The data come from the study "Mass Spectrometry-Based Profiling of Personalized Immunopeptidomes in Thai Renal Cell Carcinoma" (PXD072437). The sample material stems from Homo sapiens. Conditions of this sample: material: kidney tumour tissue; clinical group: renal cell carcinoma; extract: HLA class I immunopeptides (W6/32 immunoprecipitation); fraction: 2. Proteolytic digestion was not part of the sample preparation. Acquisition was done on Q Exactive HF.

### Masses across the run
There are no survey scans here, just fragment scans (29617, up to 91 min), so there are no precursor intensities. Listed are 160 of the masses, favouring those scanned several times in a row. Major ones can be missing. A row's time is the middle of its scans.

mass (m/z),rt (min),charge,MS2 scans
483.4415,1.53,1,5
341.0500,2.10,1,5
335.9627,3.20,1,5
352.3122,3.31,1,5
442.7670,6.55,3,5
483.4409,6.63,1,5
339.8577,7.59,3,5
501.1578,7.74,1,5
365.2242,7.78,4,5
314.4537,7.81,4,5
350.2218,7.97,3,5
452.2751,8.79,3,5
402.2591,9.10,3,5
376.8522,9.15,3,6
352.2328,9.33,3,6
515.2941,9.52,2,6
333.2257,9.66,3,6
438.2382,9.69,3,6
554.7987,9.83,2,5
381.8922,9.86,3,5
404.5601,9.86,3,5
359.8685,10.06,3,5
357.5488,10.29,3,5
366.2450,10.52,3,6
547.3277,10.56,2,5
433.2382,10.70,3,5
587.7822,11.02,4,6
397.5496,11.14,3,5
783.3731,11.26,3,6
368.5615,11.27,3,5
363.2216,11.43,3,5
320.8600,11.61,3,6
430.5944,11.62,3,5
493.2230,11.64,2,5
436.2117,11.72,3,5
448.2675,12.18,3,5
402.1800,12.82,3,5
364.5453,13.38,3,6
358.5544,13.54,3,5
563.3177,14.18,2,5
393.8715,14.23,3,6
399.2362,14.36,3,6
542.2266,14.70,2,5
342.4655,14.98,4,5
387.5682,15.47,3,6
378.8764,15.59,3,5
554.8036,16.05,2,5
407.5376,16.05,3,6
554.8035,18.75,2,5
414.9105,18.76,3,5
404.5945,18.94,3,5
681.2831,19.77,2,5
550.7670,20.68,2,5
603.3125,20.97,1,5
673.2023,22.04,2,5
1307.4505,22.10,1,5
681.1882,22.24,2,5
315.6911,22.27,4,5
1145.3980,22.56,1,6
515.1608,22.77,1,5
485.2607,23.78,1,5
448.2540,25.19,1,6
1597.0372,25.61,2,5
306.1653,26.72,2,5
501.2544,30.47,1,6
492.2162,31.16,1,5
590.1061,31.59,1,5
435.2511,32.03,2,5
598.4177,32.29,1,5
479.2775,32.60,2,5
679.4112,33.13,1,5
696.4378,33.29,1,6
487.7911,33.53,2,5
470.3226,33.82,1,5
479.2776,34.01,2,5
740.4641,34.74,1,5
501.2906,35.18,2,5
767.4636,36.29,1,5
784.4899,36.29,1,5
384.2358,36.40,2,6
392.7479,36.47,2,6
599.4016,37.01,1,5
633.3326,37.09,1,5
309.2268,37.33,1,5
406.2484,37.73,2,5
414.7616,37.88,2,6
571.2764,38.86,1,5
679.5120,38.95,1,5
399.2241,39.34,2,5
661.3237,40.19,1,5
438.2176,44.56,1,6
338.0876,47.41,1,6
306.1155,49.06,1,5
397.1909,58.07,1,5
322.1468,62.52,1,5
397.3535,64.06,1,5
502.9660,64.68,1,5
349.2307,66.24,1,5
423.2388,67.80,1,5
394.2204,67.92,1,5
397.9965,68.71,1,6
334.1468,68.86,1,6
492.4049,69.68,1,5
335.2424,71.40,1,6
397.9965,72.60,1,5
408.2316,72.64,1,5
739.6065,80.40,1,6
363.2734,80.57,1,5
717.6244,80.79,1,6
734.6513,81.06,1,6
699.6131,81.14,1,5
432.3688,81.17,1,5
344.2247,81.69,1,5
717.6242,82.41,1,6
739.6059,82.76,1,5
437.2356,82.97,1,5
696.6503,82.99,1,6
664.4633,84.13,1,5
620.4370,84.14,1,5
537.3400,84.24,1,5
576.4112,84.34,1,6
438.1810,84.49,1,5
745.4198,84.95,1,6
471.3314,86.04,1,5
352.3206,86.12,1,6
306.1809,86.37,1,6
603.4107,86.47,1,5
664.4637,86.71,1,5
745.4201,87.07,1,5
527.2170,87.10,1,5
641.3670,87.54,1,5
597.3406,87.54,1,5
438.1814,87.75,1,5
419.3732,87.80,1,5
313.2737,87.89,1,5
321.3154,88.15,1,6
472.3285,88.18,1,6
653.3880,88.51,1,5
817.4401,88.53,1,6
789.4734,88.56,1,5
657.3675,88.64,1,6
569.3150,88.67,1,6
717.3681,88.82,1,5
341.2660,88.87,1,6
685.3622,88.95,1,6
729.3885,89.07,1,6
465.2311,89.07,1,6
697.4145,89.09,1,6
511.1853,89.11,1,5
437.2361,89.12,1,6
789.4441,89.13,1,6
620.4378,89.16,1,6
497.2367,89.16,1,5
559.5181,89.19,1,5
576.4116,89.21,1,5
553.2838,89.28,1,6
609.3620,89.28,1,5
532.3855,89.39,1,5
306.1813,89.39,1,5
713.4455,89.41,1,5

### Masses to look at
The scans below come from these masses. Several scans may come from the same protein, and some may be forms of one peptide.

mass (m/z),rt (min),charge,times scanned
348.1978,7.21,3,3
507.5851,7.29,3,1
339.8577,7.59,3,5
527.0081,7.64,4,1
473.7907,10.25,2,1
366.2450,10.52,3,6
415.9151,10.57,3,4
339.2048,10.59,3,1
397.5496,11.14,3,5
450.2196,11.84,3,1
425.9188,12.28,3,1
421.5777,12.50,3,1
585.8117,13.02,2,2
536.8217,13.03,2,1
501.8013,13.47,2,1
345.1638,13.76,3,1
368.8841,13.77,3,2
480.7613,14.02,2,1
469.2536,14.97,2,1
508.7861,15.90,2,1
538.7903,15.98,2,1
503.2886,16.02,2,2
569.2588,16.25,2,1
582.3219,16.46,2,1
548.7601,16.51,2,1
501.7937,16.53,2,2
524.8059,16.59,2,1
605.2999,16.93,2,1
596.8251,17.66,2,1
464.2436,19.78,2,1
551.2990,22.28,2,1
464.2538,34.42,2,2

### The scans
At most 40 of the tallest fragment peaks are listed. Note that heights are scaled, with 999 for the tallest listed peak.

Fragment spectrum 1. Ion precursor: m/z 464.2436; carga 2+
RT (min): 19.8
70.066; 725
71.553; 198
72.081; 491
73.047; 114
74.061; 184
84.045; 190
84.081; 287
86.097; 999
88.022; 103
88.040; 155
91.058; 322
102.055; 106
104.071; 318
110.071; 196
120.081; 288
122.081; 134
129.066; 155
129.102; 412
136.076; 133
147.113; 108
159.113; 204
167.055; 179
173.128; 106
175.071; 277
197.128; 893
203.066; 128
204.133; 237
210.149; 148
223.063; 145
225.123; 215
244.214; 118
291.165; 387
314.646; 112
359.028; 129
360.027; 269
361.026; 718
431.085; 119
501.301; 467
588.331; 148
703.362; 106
Peak labels:
| m/z | ion |
|---|---|
| 147.113 | y1 +K |
| 204.133 | y2 +G |
| 291.165 | y3 +S |
| 501.301 | y5 +PL |
| 588.331 | y6 +S |
| 703.362 | y7 +D |
| 225.123 | b2 +[-17.0265]-QI |
| 129.102 | y1-18 |
| 84.045 | a1 |
| 197.128 | a2 |
| 175.071 | internal DS-28 |
| 203.066 | internal DS |
| 70.066 | P immonium |
| 84.081 | K-17 immonium |
| 86.097 | L/I immonium |
| 88.040 | D immonium |
Best match: [-17.0265]-QIDSPLSGK [99%]
Protein: Vascular cell adhesion protein 1 (VCAM1, P19320)

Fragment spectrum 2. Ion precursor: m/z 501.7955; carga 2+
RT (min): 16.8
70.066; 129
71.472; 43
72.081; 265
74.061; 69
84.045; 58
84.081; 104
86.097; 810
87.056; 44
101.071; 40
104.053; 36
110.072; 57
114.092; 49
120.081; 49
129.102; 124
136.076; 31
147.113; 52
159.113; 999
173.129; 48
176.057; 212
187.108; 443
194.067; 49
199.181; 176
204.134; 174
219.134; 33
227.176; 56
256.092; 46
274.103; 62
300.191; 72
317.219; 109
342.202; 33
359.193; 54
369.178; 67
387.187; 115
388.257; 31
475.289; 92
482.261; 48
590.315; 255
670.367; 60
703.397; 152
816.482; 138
Peak labels:
| m/z | ion |
|---|---|
| 147.113 | y1 +K |
| 204.134 | y2 +G |
| 317.219 | y3 +I |
| 388.257 | y4 +A |
| 475.289 | y5 +S |
| 590.315 | y6 +D |
| 703.397 | y7 +I |
| 816.482 | y8 +L |
| 187.108 | b2 +SV |
| 300.191 | b3 +L |
| 129.102 | y1-18 |
| 159.113 | a2 |
| 199.181 | internal LI-28 |
| 227.176 | internal LI |
| 256.092 | internal DSA-18 |
| 274.103 | internal DSA |
| 342.202 | internal LID |
| 387.187 | internal IDSA |
| 72.081 | V immonium |
| 84.081 | K-17 immonium |
| 86.097 | L/I immonium |
Best match: SVLIDSAIGK [99%]
Protein: Dolichyl pyrophosphate Glc1Man9GlcNAc2 alpha-1,3-glucosyltransferase (ALG8, Q9BVK2)

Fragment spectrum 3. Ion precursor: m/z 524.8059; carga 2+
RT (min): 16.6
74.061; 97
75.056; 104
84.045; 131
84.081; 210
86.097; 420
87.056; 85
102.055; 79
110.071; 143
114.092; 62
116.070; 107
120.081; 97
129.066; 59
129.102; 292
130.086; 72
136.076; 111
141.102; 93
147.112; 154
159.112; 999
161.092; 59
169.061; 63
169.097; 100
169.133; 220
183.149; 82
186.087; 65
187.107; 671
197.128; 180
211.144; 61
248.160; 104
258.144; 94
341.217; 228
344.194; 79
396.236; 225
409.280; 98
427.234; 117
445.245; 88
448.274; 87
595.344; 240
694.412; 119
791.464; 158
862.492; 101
Peak labels:
| m/z | ion |
|---|---|
| 147.112 | y1 +K |
| 248.160 | y2 +T |
| 448.274 | y4 +TV |
| 595.344 | y5 +F |
| 694.412 | y6 +V |
| 791.464 | y7 +P |
| 396.236 | y7^2 |
| 187.107 | b2 +SV |
| 258.144 | b3 +A |
| 129.102 | y1-18 |
| 130.086 | y1-17 |
| 169.097 | b2-18 |
| 159.112 | a2 |
| 169.133 | internal PV-28 |
| 197.128 | internal PV |
| 344.194 | internal PVF |
| 445.245 | internal PVFT |
| 74.061 | T immonium |
| 84.081 | K-17 immonium |
| 120.081 | F immonium |
Best match: SVAPVFTVTK [99%]
Protein: Magnesium transporter MRS2 homolog, mitochondrial (MRS2, Q9HD23)

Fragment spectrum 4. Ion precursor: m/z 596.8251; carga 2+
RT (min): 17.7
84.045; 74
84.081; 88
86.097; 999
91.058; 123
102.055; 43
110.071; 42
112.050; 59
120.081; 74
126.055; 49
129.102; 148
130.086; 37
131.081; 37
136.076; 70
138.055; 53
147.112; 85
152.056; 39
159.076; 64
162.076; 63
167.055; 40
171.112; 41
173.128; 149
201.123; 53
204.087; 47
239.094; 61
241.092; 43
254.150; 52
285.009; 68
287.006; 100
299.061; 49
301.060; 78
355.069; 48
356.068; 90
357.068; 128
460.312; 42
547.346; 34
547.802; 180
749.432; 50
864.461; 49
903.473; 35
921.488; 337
Peak labels:
| m/z | ion |
|---|---|
| 147.112 | y1 +K |
| 460.312 | y4 +SLL |
| 547.346 | y5 +S |
| 864.461 | y8 +DTT |
| 921.488 | y9 +G |
| 159.076 | b2 +AS |
| 129.102 | y1-18 |
| 130.086 | y1-17 |
| 903.473 | y9-18 |
| 254.150 | b3-18 |
| 131.081 | a2 |
| 171.112 | internal IG |
| 173.128 | internal SI-28 |
| 201.123 | internal SI |
| 84.081 | K-17 immonium |
| 86.097 | L/I immonium |
Best match: ASIGDTTSSLLK [99%]
Protein: Intermembrane lipid transfer protein VPS13C (VPS13C, Q709C8)

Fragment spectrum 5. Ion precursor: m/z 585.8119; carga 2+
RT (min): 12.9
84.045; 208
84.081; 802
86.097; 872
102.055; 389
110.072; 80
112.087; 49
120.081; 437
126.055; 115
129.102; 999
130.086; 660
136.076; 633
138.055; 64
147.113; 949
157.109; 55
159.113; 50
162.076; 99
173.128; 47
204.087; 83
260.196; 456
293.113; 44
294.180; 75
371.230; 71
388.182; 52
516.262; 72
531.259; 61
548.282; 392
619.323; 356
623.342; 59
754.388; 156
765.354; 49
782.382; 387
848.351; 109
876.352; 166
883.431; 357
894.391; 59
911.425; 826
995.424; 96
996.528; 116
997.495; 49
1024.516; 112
Peak labels:
| m/z | ion |
|---|---|
| 147.113 | y1 +K |
| 260.196 | y2 +L |
| 623.342 | y5 +AYE |
| 548.282 | b4 |
| 619.323 | b5 +A |
| 782.382 | b6 +Y |
| 911.425 | b7 +E |
| 1024.516 | b8 +L |
| 129.102 | y1-18 |
| 130.086 | y1-17 |
| 371.230 | y3-18 |
| 997.495 | y8-17 |
| 531.259 | b4-17 |
| 765.354 | b6-17 |
| 894.391 | b7-17 |
| 754.388 | a6 |
| 883.431 | a7 |
| 293.113 | internal YE |
| 84.045 | E-18 immonium |
| 84.081 | K-17 immonium |
| 86.097 | L/I immonium |
| 102.055 | E immonium |
| 112.087 | R-17 immonium |
| 136.076 | Y immonium |
Best match: RLYDAYELK [99%]
Protein: Annexin A5 (ANXA5, P08758)

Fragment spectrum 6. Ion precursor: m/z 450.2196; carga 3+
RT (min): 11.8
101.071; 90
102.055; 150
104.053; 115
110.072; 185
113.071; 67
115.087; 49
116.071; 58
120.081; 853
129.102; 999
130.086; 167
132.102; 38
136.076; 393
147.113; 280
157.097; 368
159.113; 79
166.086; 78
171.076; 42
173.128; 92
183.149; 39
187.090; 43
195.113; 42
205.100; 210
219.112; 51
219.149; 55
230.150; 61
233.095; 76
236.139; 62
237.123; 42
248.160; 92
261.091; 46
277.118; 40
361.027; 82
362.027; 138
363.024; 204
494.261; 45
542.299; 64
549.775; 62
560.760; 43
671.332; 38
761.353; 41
Peak labels:
| m/z | ion |
|---|---|
| 147.113 | y1 +K |
| 248.160 | y2 +T |
| 542.299 | y4 +FF |
| 494.261 | y8^2 |
| 233.095 | b2 +TM |
| 129.102 | y1-18 |
| 130.086 | y1-17 |
| 230.150 | y2-18 |
| 116.071 | y2-17^2 |
| 549.775 | y9-18^2 |
| 205.100 | a2 |
| 102.055 | E immonium |
| 104.053 | M immonium |
| 120.081 | F immonium |
Best match: TMESTKEFFTK [99%]
Protein: UDP-N-acetylhexosamine pyrophosphorylase (UAP1, Q16222)

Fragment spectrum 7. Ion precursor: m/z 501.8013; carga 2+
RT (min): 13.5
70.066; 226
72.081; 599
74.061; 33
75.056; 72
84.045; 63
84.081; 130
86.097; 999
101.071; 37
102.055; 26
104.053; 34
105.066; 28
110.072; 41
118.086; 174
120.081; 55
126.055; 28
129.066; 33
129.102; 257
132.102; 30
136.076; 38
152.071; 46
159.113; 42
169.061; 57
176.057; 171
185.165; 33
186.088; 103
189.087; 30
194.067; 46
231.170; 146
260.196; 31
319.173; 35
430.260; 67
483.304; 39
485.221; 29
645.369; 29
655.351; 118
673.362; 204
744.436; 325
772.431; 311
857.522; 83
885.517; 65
Peak labels:
| m/z | ion |
|---|---|
| 118.086 | y1 +V |
| 231.170 | y2 +L |
| 673.362 | b6 |
| 772.431 | b7 +V |
| 885.517 | b8 +L |
| 655.351 | b6-18 |
| 645.369 | a6 |
| 744.436 | a7 |
| 857.522 | a8 |
| 189.087 | internal TS |
| 72.081 | V immonium |
| 74.061 | T immonium |
| 84.045 | Q-17 immonium |
| 86.097 | L/I immonium |
| 101.071 | Q immonium |
Best match: RLQTSSVLV [90%]
Protein: Ubiquitin-like modifier-activating enzyme 1 (UBA1, P22314)

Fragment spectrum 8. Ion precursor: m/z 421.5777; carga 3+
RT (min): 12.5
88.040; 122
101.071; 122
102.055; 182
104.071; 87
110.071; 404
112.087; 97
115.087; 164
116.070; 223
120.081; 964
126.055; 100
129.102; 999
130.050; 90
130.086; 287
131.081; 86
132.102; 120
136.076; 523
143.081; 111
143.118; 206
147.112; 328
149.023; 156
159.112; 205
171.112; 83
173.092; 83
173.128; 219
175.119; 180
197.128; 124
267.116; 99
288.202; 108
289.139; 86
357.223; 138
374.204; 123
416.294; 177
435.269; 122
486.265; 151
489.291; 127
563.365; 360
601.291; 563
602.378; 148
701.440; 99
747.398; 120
Peak labels:
| m/z | ion |
|---|---|
| 147.112 | y1 +K |
| 416.294 | y3 +LR |
| 563.365 | y4 +F |
| 357.223 | b3 +RTV |
| 486.265 | b4 +E |
| 601.291 | b5 +D |
| 129.102 | y1-18 |
| 130.086 | y1-17 |
| 88.040 | D immonium |
| 102.055 | E immonium |
| 112.087 | R-17 immonium |
| 120.081 | F immonium |
Best match: RTVEDVFLRK [99%]
Protein: Small ribosomal subunit protein uS3m (MRPS24, Q96EL2)

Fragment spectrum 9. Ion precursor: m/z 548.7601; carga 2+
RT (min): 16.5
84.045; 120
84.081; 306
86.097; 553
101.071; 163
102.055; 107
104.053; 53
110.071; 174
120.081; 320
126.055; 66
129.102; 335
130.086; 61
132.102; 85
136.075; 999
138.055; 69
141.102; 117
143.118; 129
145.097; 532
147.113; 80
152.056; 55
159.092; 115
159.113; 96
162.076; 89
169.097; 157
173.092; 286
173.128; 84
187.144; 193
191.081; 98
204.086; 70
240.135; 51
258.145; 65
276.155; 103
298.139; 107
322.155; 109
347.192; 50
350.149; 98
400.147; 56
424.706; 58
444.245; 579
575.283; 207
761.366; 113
Peak labels:
| m/z | ion |
|---|---|
| 147.113 | y1 +K |
| 276.155 | y2 +E |
| 347.192 | y3 +A |
| 444.245 | y4 +P |
| 575.283 | y5 +M |
| 761.366 | y6 +W |
| 173.092 | b2 +TA |
| 129.102 | y1-18 |
| 130.086 | y1-17 |
| 258.145 | y2-18 |
| 145.097 | a2 |
| 141.102 | internal PA-28 |
| 169.097 | internal PA |
| 298.139 | internal PAE |
| 322.155 | internal YW-28 |
| 350.149 | internal YW |
| 84.045 | E-18 immonium |
| 84.081 | K-17 immonium |
| 102.055 | E immonium |
| 104.053 | M immonium |
| 136.075 | Y immonium |
| 159.092 | W immonium |
Best match: TAYWMPAEK [99%]
Protein: Phospholipase B-like 1 (PLBD1, Q6P4A8)

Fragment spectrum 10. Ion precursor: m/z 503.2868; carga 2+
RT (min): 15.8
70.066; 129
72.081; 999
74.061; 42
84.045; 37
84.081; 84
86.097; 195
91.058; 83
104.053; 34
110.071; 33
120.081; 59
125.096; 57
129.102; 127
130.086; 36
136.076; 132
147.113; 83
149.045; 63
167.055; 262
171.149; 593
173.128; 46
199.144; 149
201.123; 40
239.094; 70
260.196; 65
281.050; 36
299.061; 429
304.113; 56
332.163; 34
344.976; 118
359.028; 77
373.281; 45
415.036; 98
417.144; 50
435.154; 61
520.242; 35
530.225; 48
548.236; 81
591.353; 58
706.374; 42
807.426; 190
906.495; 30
Peak labels:
| m/z | ion |
|---|---|
| 147.113 | y1 +K |
| 260.196 | y2 +I |
| 373.281 | y3 +L |
| 591.353 | y5 +SM |
| 706.374 | y6 +D |
| 807.426 | y7 +T |
| 906.495 | y8 +V |
| 199.144 | b2 +VV |
| 129.102 | y1-18 |
| 130.086 | y1-17 |
| 171.149 | a2 |
| 173.128 | internal VT-28 |
| 201.123 | internal VT |
| 304.113 | internal TDS |
| 332.163 | internal SML |
| 435.154 | internal TDSM |
| 72.081 | V immonium |
| 74.061 | T immonium |
| 84.081 | K-17 immonium |
| 86.097 | L/I immonium |
| 104.053 | M immonium |
Best match: VVTDSMLIK [99%]
Protein: Solute carrier family 67 member A1 (SLC67A1, Q96BI1)

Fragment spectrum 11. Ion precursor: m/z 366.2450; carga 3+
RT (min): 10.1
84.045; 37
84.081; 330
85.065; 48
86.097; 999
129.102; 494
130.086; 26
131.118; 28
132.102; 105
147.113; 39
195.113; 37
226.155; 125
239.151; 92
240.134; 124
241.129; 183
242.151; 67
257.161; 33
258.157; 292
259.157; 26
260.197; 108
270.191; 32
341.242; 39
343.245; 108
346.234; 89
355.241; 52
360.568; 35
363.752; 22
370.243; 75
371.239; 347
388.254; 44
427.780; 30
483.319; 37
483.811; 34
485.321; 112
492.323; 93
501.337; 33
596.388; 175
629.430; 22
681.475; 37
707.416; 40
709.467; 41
Peak labels:
| m/z | ion |
|---|---|
| 132.102 | y1 +L |
| 260.197 | y2 +K |
| 388.254 | y3 +Q |
| 501.337 | y4 +I |
| 629.430 | y5 +K |
| 363.752 | y6^2 +P |
| 258.157 | b2 +TR |
| 371.239 | b3 +I |
| 596.388 | b5 +PK |
| 709.467 | b6 +I |
| 355.241 | b6^2 |
| 483.319 | b8^2 +QK |
| 370.243 | y3-18 |
| 241.129 | b2-17 |
| 346.234 | b6-18^2 |
| 343.245 | a3 |
| 681.475 | a6 |
| 360.568 | parent-17^3 |
| 226.155 | internal PK |
| 242.151 | internal IQ |
| 257.161 | internal QK |
| 270.191 | internal RI |
| 84.045 | Q-17 immonium |
| 84.081 | K-17 immonium |
| 86.097 | L/I immonium |
Best match: TRIPKIQKL [90%]
Protein: Heat shock cognate 71 kDa protein (HSPA8, P11142) (or a close relative)

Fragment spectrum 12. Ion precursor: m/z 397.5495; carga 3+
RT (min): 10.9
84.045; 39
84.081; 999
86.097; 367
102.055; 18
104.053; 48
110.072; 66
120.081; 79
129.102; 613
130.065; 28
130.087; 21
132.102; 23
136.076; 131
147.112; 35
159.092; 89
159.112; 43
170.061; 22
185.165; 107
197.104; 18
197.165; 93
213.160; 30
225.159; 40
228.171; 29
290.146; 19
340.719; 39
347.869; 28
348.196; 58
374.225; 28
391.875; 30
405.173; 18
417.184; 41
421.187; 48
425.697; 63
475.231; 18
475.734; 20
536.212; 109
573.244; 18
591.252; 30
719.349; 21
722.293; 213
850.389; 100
Peak labels:
| m/z | ion |
|---|---|
| 421.187 | y3 +RDM |
| 536.212 | y4 +D |
| 722.293 | y5 +W |
| 850.389 | y6 +K |
| 425.697 | y6^2 |
| 475.231 | y7^2 +V |
| 417.184 | y6-17^2 |
| 225.159 | b2-17 |
| 391.875 | parent-17^3 |
| 573.244 | internal WDRD |
| 84.081 | K-17 immonium |
| 86.097 | L/I immonium |
| 104.053 | M immonium |
| 159.092 | W immonium |
| 475.734 | y7^2+i |
Best match: KIVKWDRDM [99%]
Protein: Beta-2-microglobulin (B2M, P61769)

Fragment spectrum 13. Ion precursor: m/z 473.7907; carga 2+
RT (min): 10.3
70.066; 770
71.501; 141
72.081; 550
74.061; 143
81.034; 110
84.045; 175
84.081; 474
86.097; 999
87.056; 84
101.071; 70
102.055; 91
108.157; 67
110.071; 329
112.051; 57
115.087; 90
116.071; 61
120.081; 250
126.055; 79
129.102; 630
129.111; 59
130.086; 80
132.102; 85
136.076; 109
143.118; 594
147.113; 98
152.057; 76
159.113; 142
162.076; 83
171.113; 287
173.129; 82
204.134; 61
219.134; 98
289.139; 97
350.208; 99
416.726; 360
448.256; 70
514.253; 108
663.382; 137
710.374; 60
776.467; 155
Peak labels:
| m/z | ion |
|---|---|
| 147.113 | y1 +K |
| 204.134 | y2 +G |
| 448.256 | y4 +ML |
| 663.382 | y6 +SK |
| 776.467 | y7 +L |
| 171.113 | b2 +AV |
| 129.102 | y1-18 |
| 130.086 | y1-17 |
| 143.118 | a2 |
| 72.081 | V immonium |
| 84.081 | K-17 immonium |
| 86.097 | L/I immonium |
Best match: AVLSKMLGK [99%]
Protein: Transcription factor SOX-18 (SOX18, P35713)

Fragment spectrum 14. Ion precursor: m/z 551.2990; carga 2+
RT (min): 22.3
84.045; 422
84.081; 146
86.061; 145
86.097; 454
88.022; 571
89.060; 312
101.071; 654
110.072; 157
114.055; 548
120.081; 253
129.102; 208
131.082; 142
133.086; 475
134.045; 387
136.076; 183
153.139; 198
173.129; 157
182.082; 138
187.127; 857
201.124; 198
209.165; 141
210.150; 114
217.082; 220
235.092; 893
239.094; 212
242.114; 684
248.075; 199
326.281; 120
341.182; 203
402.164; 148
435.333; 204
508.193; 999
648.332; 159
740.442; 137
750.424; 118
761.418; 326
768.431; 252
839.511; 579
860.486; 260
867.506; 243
Peak labels:
| m/z | ion |
|---|---|
| 134.045 | y1 +D |
| 235.092 | y2 +T |
| 648.332 | y6 |
| 761.418 | y7 +L |
| 860.486 | y8 +V |
| 114.055 | b1 +[+42.0106]-A |
| 242.114 | b2 +Q |
| 341.182 | b3 +V |
| 768.431 | b7 |
| 867.506 | b8 +V |
| 217.082 | y2-18 |
| 750.424 | b7-18 |
| 86.061 | a1 |
| 740.442 | a7 |
| 839.511 | a8 |
| 84.045 | Q-17 immonium |
| 86.097 | L/I immonium |
| 101.071 | Q immonium |
Best match: [+42.0106]-AQVLRGTVTD [99%]
Protein: Annexin A5 (ANXA5, P08758)

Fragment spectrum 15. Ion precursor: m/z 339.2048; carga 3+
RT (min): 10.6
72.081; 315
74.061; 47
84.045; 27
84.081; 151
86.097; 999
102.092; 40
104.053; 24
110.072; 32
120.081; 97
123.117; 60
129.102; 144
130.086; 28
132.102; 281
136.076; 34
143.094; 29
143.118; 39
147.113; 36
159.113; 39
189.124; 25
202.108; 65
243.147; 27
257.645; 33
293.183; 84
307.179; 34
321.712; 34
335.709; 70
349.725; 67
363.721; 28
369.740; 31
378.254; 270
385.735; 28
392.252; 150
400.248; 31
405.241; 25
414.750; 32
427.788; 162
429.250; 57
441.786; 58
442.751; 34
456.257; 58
Peak labels:
| m/z | ion |
|---|---|
| 132.102 | y1 +L |
| 189.124 | y2 +G |
| 400.248 | b3 +RRS |
| 257.645 | b4^2 +N |
| 307.179 | b5^2 +V |
| 363.721 | b6^2 +L |
| 442.751 | b8^2 +TG |
| 405.241 | b7-18^2 |
| 72.081 | V immonium |
| 74.061 | T immonium |
| 86.097 | L/I immonium |
Best match: RRSNVLTGL [99%]
Protein: E3 SUMO-protein ligase CBX4 (CBX4, O00257)

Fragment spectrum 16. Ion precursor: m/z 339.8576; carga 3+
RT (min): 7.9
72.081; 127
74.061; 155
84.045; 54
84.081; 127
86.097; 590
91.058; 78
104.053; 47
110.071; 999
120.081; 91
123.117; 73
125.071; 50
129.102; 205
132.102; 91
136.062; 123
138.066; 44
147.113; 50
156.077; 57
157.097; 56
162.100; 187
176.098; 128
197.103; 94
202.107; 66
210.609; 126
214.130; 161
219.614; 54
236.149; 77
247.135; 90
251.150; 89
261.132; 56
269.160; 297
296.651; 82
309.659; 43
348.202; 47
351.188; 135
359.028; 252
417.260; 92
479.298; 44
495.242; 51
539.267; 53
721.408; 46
Peak labels:
| m/z | ion |
|---|---|
| 132.102 | y1 +L |
| 269.160 | y2 +H |
| 479.298 | y4 +PL |
| 214.130 | b2 +GR |
| 351.188 | b3 +H |
| 176.098 | b3^2 |
| 219.614 | b4^2 +S |
| 539.267 | b5 +T |
| 251.150 | y2-18 |
| 197.103 | b2-17 |
| 210.609 | b4-18^2 |
| 261.132 | b5-18^2 |
| 309.659 | b6-18^2 |
| 348.202 | internal PLH |
| 74.061 | T immonium |
| 86.097 | L/I immonium |
| 110.071 | H immonium |
Best match: GRHSTPLHL [99%]
Protein: Poly [ADP-ribose] polymerase tankyrase-2 (TNKS2, Q9H2K2)

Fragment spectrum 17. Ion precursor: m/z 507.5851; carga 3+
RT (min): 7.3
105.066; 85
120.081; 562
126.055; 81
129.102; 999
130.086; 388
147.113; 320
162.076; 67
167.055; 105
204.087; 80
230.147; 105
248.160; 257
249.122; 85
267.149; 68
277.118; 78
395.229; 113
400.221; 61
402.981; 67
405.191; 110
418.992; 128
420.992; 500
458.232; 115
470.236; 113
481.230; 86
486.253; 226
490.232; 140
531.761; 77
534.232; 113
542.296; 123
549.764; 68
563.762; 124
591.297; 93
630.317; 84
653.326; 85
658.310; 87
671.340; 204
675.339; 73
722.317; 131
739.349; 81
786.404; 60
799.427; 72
Compared with scan 6, this peptide measures about 172.10 Da heavier. Recurring here: scan 6's y1, y2 and y4. Moved by the same mass: that scan's b2 to 405.191 (b3 here).
Peak labels:
| m/z | ion |
|---|---|
| 147.113 | y1 +K |
| 248.160 | y2 +T |
| 395.229 | y3 +F |
| 542.296 | y4 +F |
| 671.340 | y5 +E |
| 799.427 | y6 +K |
| 400.221 | y6^2 |
| 405.191 | b3 +RTM[+15.9949] |
| 534.232 | b4 +E |
| 722.317 | b6 +ST |
| 490.232 | b8^2 +KE |
| 563.762 | b9^2 +F |
| 129.102 | y1-18 |
| 130.086 | y1-17 |
| 230.147 | y2-18 |
| 653.326 | y5-18 |
| 470.236 | b4-64 |
| 658.310 | b6-64 |
| 786.404 | b7-64 |
| 486.253 | parent-64^3 |
| 249.122 | internal FT |
| 277.118 | internal EF |
| 120.081 | F immonium |
Best match: RTM[+15.9949]ESTKEFFTK [99%]
Protein: UDP-N-acetylhexosamine pyrophosphorylase (UAP1, Q16222)

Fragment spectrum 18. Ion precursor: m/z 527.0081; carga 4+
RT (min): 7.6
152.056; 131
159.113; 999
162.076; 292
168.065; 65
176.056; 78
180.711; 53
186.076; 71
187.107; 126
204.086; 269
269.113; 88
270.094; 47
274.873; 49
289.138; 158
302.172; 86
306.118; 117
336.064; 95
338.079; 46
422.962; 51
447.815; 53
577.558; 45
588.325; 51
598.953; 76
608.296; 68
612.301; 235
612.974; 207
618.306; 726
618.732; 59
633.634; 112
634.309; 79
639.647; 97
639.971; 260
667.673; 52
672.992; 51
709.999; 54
Peak labels: none made
Best match: unassigned

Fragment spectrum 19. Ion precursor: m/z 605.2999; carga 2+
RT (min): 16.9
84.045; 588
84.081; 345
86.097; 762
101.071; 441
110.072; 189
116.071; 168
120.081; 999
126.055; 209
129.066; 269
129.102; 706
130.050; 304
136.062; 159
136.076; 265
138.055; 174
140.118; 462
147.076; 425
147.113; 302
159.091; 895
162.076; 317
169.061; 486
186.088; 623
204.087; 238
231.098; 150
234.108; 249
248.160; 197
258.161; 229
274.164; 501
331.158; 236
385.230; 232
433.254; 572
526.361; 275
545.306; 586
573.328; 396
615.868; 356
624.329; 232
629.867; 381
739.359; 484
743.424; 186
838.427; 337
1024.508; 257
Peak labels:
| m/z | ion |
|---|---|
| 147.113 | y1 +K |
| 248.160 | y2 +T |
| 624.329 | y6 |
| 739.359 | y7 +D |
| 838.427 | y8 +V |
| 1024.508 | y9 +W |
| 186.088 | b2 +GQ |
| 129.102 | y1-18 |
| 169.061 | b2-17 |
| 84.045 | Q-17 immonium |
| 84.081 | K-17 immonium |
| 101.071 | Q immonium |
| 120.081 | F immonium |
| 159.091 | W immonium |
Best match: GQWVDGATFTK [99%]
Protein: C-type lectin domain family 2 member B (CLEC2B, Q92478)

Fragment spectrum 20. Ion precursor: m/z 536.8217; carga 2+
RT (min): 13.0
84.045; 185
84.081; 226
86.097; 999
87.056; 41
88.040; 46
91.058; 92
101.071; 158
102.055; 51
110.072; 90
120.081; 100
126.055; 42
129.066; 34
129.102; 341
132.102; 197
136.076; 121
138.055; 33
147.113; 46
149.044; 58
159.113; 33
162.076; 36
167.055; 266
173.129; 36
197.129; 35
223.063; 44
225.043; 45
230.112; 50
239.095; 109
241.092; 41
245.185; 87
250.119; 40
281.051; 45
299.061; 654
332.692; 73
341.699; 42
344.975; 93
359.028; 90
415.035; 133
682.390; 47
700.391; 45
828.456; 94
Peak labels:
| m/z | ion |
|---|---|
| 132.102 | y1 +I |
| 245.185 | y2 +L |
| 700.391 | b6 |
| 828.456 | b7 +Q |
| 682.390 | b6-18 |
| 341.699 | b6-18^2 |
| 84.045 | Q-17 immonium |
| 84.081 | K-17 immonium |
| 86.097 | L/I immonium |
| 101.071 | Q immonium |
Best match: KLQQTTQLI [90%]
Protein: Gamma-taxilin (TXLNG, Q9NUQ3)

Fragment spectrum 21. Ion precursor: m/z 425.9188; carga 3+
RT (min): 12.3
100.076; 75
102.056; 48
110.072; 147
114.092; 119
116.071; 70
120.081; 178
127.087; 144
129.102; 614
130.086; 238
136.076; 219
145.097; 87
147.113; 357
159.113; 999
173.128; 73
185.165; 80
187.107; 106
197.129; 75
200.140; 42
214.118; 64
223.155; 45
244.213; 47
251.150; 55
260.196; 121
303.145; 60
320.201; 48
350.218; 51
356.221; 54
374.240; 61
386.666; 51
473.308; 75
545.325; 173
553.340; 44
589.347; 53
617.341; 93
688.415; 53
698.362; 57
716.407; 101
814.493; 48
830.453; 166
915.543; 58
Peak labels:
| m/z | ion |
|---|---|
| 147.113 | y1 +K |
| 260.196 | y2 +L |
| 374.240 | y3 +N |
| 473.308 | y4 +V |
| 545.325 | y9^2 |
| 187.107 | b2 +SV |
| 129.102 | y1-18 |
| 130.086 | y1-17 |
| 159.113 | a2 |
| 197.129 | internal PV |
| 214.118 | internal VN |
| 136.076 | Y immonium |
Best match: SVYRTPVVNLK [99%]
Protein: Nebulin (NEB, P20929)

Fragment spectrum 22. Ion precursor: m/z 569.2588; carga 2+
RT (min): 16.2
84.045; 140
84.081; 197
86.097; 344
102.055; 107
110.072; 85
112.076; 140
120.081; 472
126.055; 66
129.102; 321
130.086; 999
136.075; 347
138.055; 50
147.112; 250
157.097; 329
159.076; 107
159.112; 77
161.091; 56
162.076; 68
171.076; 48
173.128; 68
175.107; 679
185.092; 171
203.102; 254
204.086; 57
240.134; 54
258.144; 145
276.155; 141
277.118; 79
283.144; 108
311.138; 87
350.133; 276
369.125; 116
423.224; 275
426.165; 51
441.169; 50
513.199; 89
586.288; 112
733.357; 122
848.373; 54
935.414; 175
Peak labels:
| m/z | ion |
|---|---|
| 147.112 | y1 +K |
| 276.155 | y2 +E |
| 423.224 | y3 +F |
| 586.288 | y4 +Y |
| 733.357 | y5 +F |
| 848.373 | y6 +D |
| 935.414 | y7 +S |
| 203.102 | b2 +TT |
| 129.102 | y1-18 |
| 130.086 | y1-17 |
| 258.144 | y2-18 |
| 185.092 | b2-18 |
| 175.107 | a2 |
| 277.118 | internal FE |
| 283.144 | internal FY-28 |
| 311.138 | internal FY |
| 350.133 | internal SDF |
| 426.165 | internal DFY |
| 513.199 | internal SDFY |
| 84.045 | E-18 immonium |
| 84.081 | K-17 immonium |
| 102.055 | E immonium |
| 120.081 | F immonium |
| 136.075 | Y immonium |
Best match: TTSDFYFEK [99%]
Protein: Bifunctional heparan sulfate N-deacetylase/N-sulfotransferase 1 (NDST1, P52848)

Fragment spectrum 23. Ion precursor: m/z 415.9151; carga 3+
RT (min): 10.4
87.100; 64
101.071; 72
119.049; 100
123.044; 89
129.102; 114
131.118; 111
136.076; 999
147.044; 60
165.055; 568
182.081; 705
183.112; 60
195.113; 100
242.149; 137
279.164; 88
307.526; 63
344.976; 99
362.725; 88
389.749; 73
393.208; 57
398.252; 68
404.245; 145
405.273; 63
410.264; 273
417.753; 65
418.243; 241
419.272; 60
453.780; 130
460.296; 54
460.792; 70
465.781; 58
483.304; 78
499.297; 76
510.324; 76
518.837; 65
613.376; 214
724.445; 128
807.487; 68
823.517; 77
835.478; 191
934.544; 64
Peak labels:
| m/z | ion |
|---|---|
| 182.081 | y1 +Y |
| 242.149 | b2 +IQ |
| 398.252 | b3 +R |
| 499.297 | b4 +T |
| 724.445 | b6 +PK |
| 362.725 | b6^2 |
| 419.272 | b7^2 +I |
| 483.304 | b8^2 +Q |
| 410.264 | b7-18^2 |
| 101.071 | Q immonium |
| 136.076 | Y immonium |
Best match: IQRTPKIQVY [99%]
Protein: Beta-2-microglobulin (B2M, P61769)

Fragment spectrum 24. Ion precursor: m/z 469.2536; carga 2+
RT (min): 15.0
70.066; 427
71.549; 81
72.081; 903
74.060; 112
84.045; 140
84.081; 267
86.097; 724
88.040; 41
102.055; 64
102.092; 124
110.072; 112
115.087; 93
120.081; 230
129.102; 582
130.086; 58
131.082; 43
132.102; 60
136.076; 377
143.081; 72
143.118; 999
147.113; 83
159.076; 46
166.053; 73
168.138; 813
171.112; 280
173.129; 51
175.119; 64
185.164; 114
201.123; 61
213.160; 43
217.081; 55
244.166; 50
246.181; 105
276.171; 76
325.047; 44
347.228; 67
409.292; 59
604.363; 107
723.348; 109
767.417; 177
Peak labels:
| m/z | ion |
|---|---|
| 246.181 | y2 +KV |
| 171.112 | b2 +AV |
| 143.118 | a2 |
| 244.166 | a3 |
| 72.081 | V immonium |
| 74.060 | T immonium |
| 84.081 | K-17 immonium |
| 88.040 | D immonium |
| 120.081 | F immonium |
Best match: AVTDASFKV [40%]; alternatively something unlisted [60%]
Protein: Sphingomyelin phosphodiesterase 4 (SMPD4, Q9NXE4), if the peptide is right

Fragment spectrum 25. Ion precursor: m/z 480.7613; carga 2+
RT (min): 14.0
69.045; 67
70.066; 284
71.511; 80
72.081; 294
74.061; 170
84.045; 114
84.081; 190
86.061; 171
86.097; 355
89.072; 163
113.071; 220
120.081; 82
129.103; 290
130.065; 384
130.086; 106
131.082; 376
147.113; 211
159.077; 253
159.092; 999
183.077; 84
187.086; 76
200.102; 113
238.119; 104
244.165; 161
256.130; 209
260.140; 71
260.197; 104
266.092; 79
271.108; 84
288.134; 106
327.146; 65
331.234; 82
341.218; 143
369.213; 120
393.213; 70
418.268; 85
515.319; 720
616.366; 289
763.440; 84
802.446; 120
Peak labels:
| m/z | ion |
|---|---|
| 147.113 | y1 +K |
| 260.197 | y2 +L |
| 331.234 | y3 +A |
| 418.268 | y4 +S |
| 515.319 | y5 +P |
| 616.366 | y6 +T |
| 802.446 | y7 +W |
| 159.077 | b2 +GT |
| 129.103 | y1-18 |
| 130.086 | y1-17 |
| 393.213 | y7-17^2 |
| 327.146 | b3-18 |
| 131.082 | a2 |
| 238.119 | internal PSA-18 |
| 256.130 | internal PSA |
| 260.140 | internal TW-28 |
| 288.134 | internal TW |
| 369.213 | internal PSAL |
| 70.066 | P immonium |
| 74.061 | T immonium |
| 84.081 | K-17 immonium |
| 86.097 | L/I immonium |
| 159.092 | W immonium |
Best match: GTWTPSALK [99%]
Protein: Collagen alpha-2(VI) chain (COL6A2, P12110)

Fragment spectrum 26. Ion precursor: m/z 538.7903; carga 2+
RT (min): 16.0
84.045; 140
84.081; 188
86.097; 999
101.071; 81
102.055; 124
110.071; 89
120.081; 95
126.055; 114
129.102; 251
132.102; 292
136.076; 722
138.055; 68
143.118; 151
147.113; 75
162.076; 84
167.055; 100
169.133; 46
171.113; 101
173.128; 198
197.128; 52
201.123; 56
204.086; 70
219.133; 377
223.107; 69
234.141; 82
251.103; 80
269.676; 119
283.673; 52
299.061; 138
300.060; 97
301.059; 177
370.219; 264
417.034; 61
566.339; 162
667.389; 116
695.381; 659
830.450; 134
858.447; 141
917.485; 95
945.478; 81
Peak labels:
| m/z | ion |
|---|---|
| 132.102 | y1 +I |
| 219.133 | y2 +S |
| 370.219 | b3 +RVN |
| 234.141 | b4^2 +P |
| 566.339 | b5 +V |
| 283.673 | b5^2 |
| 695.381 | b6 +E |
| 858.447 | b7 +Y |
| 945.478 | b8 +S |
| 201.123 | y2-18 |
| 667.389 | a6 |
| 830.450 | a7 |
| 917.485 | a8 |
| 169.133 | internal PV-28 |
| 197.128 | internal PV |
| 223.107 | internal YS-28 |
| 251.103 | internal YS |
| 84.045 | E-18 immonium |
| 86.097 | L/I immonium |
| 102.055 | E immonium |
| 136.076 | Y immonium |
Best match: RVNPVEYSI [99%]
Protein: Sphingomyelin phosphodiesterase 4 (SMPD4, Q9NXE4)

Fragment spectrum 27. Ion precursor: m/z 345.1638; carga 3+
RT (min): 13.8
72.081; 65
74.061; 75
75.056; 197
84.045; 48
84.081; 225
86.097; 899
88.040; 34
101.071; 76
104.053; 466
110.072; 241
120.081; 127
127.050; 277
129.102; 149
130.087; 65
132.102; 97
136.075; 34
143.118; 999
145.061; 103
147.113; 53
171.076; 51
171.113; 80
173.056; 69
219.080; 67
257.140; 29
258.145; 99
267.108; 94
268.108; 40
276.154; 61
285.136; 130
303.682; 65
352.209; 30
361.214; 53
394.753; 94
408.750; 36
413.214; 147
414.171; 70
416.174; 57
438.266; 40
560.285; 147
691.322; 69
Peak labels:
| m/z | ion |
|---|---|
| 147.113 | y1 +K |
| 74.061 | y1^2 |
| 276.154 | y2 +E |
| 413.214 | y3 +H |
| 560.285 | y4 +F |
| 691.322 | y5 +M |
| 171.113 | b2 +GI |
| 129.102 | y1-18 |
| 130.087 | y1-17 |
| 258.145 | y2-18 |
| 143.118 | a2 |
| 145.061 | internal GD-28 |
| 173.056 | internal GD |
| 257.140 | internal FH-28 |
| 267.108 | internal HE |
| 285.136 | internal FH |
| 416.174 | internal MFH |
| 84.045 | E-18 immonium |
| 84.081 | K-17 immonium |
| 86.097 | L/I immonium |
| 88.040 | D immonium |
| 104.053 | M immonium |
| 110.072 | H immonium |
| 120.081 | F immonium |
Best match: GIGDMFHEK [99%]
Protein: Collagen alpha-2(VI) chain (COL6A2, P12110)

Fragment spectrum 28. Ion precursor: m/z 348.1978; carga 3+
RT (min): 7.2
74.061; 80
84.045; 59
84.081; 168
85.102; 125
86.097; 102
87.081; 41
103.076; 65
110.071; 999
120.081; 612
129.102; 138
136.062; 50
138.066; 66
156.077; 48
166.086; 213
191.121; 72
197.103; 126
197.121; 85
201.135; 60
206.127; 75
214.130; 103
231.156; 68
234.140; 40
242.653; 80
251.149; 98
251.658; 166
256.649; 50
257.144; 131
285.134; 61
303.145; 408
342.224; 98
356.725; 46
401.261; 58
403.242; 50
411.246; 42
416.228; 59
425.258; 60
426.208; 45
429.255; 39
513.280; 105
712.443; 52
Peak labels:
| m/z | ion |
|---|---|
| 166.086 | y1 +F |
| 303.145 | y2 +H |
| 416.228 | y3 +L |
| 513.280 | y4 +P |
| 257.144 | y4^2 |
| 214.130 | b2 +GR |
| 342.224 | b3 +K |
| 429.255 | b4 +S |
| 285.134 | y2-18 |
| 197.103 | b2-17 |
| 411.246 | b4-18 |
| 206.127 | b4-18^2 |
| 256.649 | b5-18^2 |
| 401.261 | a4 |
| 251.149 | internal LH |
| 74.061 | T immonium |
| 84.081 | K-17 immonium |
| 86.097 | L/I immonium |
| 110.071 | H immonium |
| 120.081 | F immonium |
Best match: GRKSTPLHF [99%]
Protein: Poly [ADP-ribose] polymerase tankyrase-2 (TNKS2, Q9H2K2)

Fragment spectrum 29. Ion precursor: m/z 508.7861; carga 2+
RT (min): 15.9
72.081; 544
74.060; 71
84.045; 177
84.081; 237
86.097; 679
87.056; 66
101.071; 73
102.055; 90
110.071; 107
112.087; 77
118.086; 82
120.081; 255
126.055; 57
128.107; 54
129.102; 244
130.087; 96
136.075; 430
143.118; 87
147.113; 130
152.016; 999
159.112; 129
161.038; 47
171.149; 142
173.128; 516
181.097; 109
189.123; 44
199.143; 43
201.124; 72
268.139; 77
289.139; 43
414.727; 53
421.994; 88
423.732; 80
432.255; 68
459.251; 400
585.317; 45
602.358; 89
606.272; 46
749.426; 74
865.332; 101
Peak labels:
| m/z | ion |
|---|---|
| 118.086 | y1 +V |
| 189.123 | y2 +A |
| 432.255 | y4 +SR |
| 602.358 | y6 +GL |
| 749.426 | y7 +F |
| 268.139 | b2 +[-17.0265]-QR |
| 585.317 | b5 +FGL |
| 414.727 | b7^2 +SR |
| 84.045 | a1 |
| 72.081 | V immonium |
| 86.097 | L/I immonium |
| 101.071 | Q immonium |
| 112.087 | R-17 immonium |
| 120.081 | F immonium |
Best match: [-17.0265]-QRFGLSRAV [99%]
Protein: Cytoplasmic 60S subunit biogenesis factor ZNF622 (ZNF622, Q969S3)

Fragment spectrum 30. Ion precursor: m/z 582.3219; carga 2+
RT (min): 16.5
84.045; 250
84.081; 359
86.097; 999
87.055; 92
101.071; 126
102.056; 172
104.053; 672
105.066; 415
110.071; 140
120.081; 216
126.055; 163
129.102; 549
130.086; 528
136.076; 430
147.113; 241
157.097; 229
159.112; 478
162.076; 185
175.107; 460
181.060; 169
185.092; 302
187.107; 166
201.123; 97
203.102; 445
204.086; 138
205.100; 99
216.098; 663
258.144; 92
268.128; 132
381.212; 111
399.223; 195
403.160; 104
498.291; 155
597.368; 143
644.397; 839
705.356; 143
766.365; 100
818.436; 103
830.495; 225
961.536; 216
Peak labels:
| m/z | ion |
|---|---|
| 147.113 | y1 +K |
| 644.397 | y6 |
| 830.495 | y8 +SV |
| 961.536 | y9 +M |
| 203.102 | b2 +TT |
| 129.102 | y1-18 |
| 130.086 | y1-17 |
| 185.092 | b2-18 |
| 403.160 | b4-18 |
| 175.107 | a2 |
| 159.112 | internal SV-28 |
| 187.107 | internal SV |
| 399.223 | internal PSTL |
| 498.291 | internal PSTLV |
| 84.081 | K-17 immonium |
| 86.097 | L/I immonium |
| 104.053 | M immonium |
Best match: TTMSVPSTLVK [90%]
Protein: WD repeat and FYVE domain-containing protein 3 (WDFY3, Q8IZQ1)

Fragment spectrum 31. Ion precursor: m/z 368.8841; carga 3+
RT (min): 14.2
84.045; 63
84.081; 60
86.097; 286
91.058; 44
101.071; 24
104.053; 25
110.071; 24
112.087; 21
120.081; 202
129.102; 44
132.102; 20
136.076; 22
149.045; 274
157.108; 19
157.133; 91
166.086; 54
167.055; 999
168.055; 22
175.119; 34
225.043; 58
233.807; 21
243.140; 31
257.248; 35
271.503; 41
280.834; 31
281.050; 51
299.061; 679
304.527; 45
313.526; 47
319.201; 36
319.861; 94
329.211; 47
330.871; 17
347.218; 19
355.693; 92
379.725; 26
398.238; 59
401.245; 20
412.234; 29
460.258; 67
Peak labels:
| m/z | ion |
|---|---|
| 166.086 | y1 +F |
| 157.108 | b2^2 +RR |
| 355.693 | b6-17^2 |
| 412.234 | b7-17^2 |
| 86.097 | L/I immonium |
| 112.087 | R-17 immonium |
| 120.081 | F immonium |
Best match: RRGSRNLVF [70%]; alternatively something unlisted [30%]
Protein: AT-rich interactive domain-containing protein 2 (ARID2, Q68CP9), if the peptide is right

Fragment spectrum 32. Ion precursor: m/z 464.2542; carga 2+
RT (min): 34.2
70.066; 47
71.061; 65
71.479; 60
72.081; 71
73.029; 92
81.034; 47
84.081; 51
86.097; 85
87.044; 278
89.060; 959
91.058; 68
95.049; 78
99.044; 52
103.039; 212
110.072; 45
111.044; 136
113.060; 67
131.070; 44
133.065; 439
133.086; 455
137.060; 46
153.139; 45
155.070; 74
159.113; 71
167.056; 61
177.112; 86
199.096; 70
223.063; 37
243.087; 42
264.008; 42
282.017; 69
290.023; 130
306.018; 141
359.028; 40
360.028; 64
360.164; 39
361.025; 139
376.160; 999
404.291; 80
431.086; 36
Peak labels: none made
Best match: no peptide assigned

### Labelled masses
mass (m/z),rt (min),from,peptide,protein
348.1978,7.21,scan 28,GRKSTPLHF,TNKS2
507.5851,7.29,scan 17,RTM[+15.9949]ESTKEFFTK,UAP1
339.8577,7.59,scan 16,GRHSTPLHL,TNKS2
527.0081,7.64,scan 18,not assigned,-
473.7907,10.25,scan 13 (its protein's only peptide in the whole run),AVLSKMLGK,SOX18 (rests on one peptide)
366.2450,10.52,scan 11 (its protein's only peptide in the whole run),TRIPKIQKL,HSPA8 (or a close relative) (rests on one peptide)
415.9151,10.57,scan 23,IQRTPKIQVY,B2M
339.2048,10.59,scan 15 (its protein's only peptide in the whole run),RRSNVLTGL,CBX4 (rests on one peptide)
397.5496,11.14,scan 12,KIVKWDRDM,B2M
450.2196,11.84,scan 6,TMESTKEFFTK,UAP1
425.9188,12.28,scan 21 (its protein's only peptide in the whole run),SVYRTPVVNLK,NEB (rests on one peptide)
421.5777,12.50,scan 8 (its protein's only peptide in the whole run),RTVEDVFLRK,MRPS24 (rests on one peptide)
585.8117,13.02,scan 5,RLYDAYELK,ANXA5
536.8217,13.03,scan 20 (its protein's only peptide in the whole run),KLQQTTQLI,TXLNG (rests on one peptide)
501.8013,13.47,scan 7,RLQTSSVLV,UBA1
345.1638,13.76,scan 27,GIGDMFHEK,COL6A2
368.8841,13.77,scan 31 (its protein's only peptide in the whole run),RRGSRNLVF (uncertain),"ARID2, if the peptide is right (rests on one peptide)"
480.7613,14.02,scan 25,GTWTPSALK,COL6A2
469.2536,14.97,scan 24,AVTDASFKV (only a guess),"SMPD4, if the peptide is right"
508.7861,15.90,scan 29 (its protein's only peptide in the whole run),[-17.0265]-QRFGLSRAV,ZNF622 (rests on one peptide)
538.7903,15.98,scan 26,RVNPVEYSI,SMPD4
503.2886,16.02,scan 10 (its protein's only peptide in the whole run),VVTDSMLIK,SLC67A1 (rests on one peptide)
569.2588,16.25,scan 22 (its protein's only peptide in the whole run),TTSDFYFEK,NDST1 (rests on one peptide)
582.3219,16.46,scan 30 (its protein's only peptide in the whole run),TTMSVPSTLVK,WDFY3 (rests on one peptide)
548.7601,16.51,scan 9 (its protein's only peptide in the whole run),TAYWMPAEK,PLBD1 (rests on one peptide)
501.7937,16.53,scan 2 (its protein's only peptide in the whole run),SVLIDSAIGK,ALG8 (rests on one peptide)
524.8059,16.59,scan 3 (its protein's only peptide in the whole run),SVAPVFTVTK,MRS2 (rests on one peptide)
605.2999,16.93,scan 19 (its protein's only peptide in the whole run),GQWVDGATFTK,CLEC2B (rests on one peptide)
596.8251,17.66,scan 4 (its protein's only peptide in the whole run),ASIGDTTSSLLK,VPS13C (rests on one peptide)
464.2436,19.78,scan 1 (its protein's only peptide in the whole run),[-17.0265]-QIDSPLSGK,VCAM1 (rests on one peptide)
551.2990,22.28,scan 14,[+42.0106]-AQVLRGTVTD,ANXA5
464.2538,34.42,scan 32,not assigned,-

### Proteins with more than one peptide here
- Scans 5 and 14: 2 peptides of Annexin A5 (ANXA5, P08758). These scans cover residues 2-11 and 89-97 of its 320 residues.
- Scans 6 and 17: 2 peptides of UDP-N-acetylhexosamine pyrophosphorylase (UAP1, Q16222). These scans cover residues 169-180 of its 522 residues.
- Scans 12 and 23: 2 peptides of Beta-2-microglobulin (B2M, P61769). These scans cover residues 21-30 and 111-119 of its 119 residues.
- Scans 16 and 28: 2 peptides of Poly [ADP-ribose] polymerase tankyrase-2 (TNKS2, Q9H2K2). These scans cover residues 56-64 and 677-685 of its 1166 residues.
- Scans 25 and 27: 2 peptides of Collagen alpha-2(VI) chain (COL6A2, P12110). These scans cover residues 700-708 and 758-766 of its 1019 residues.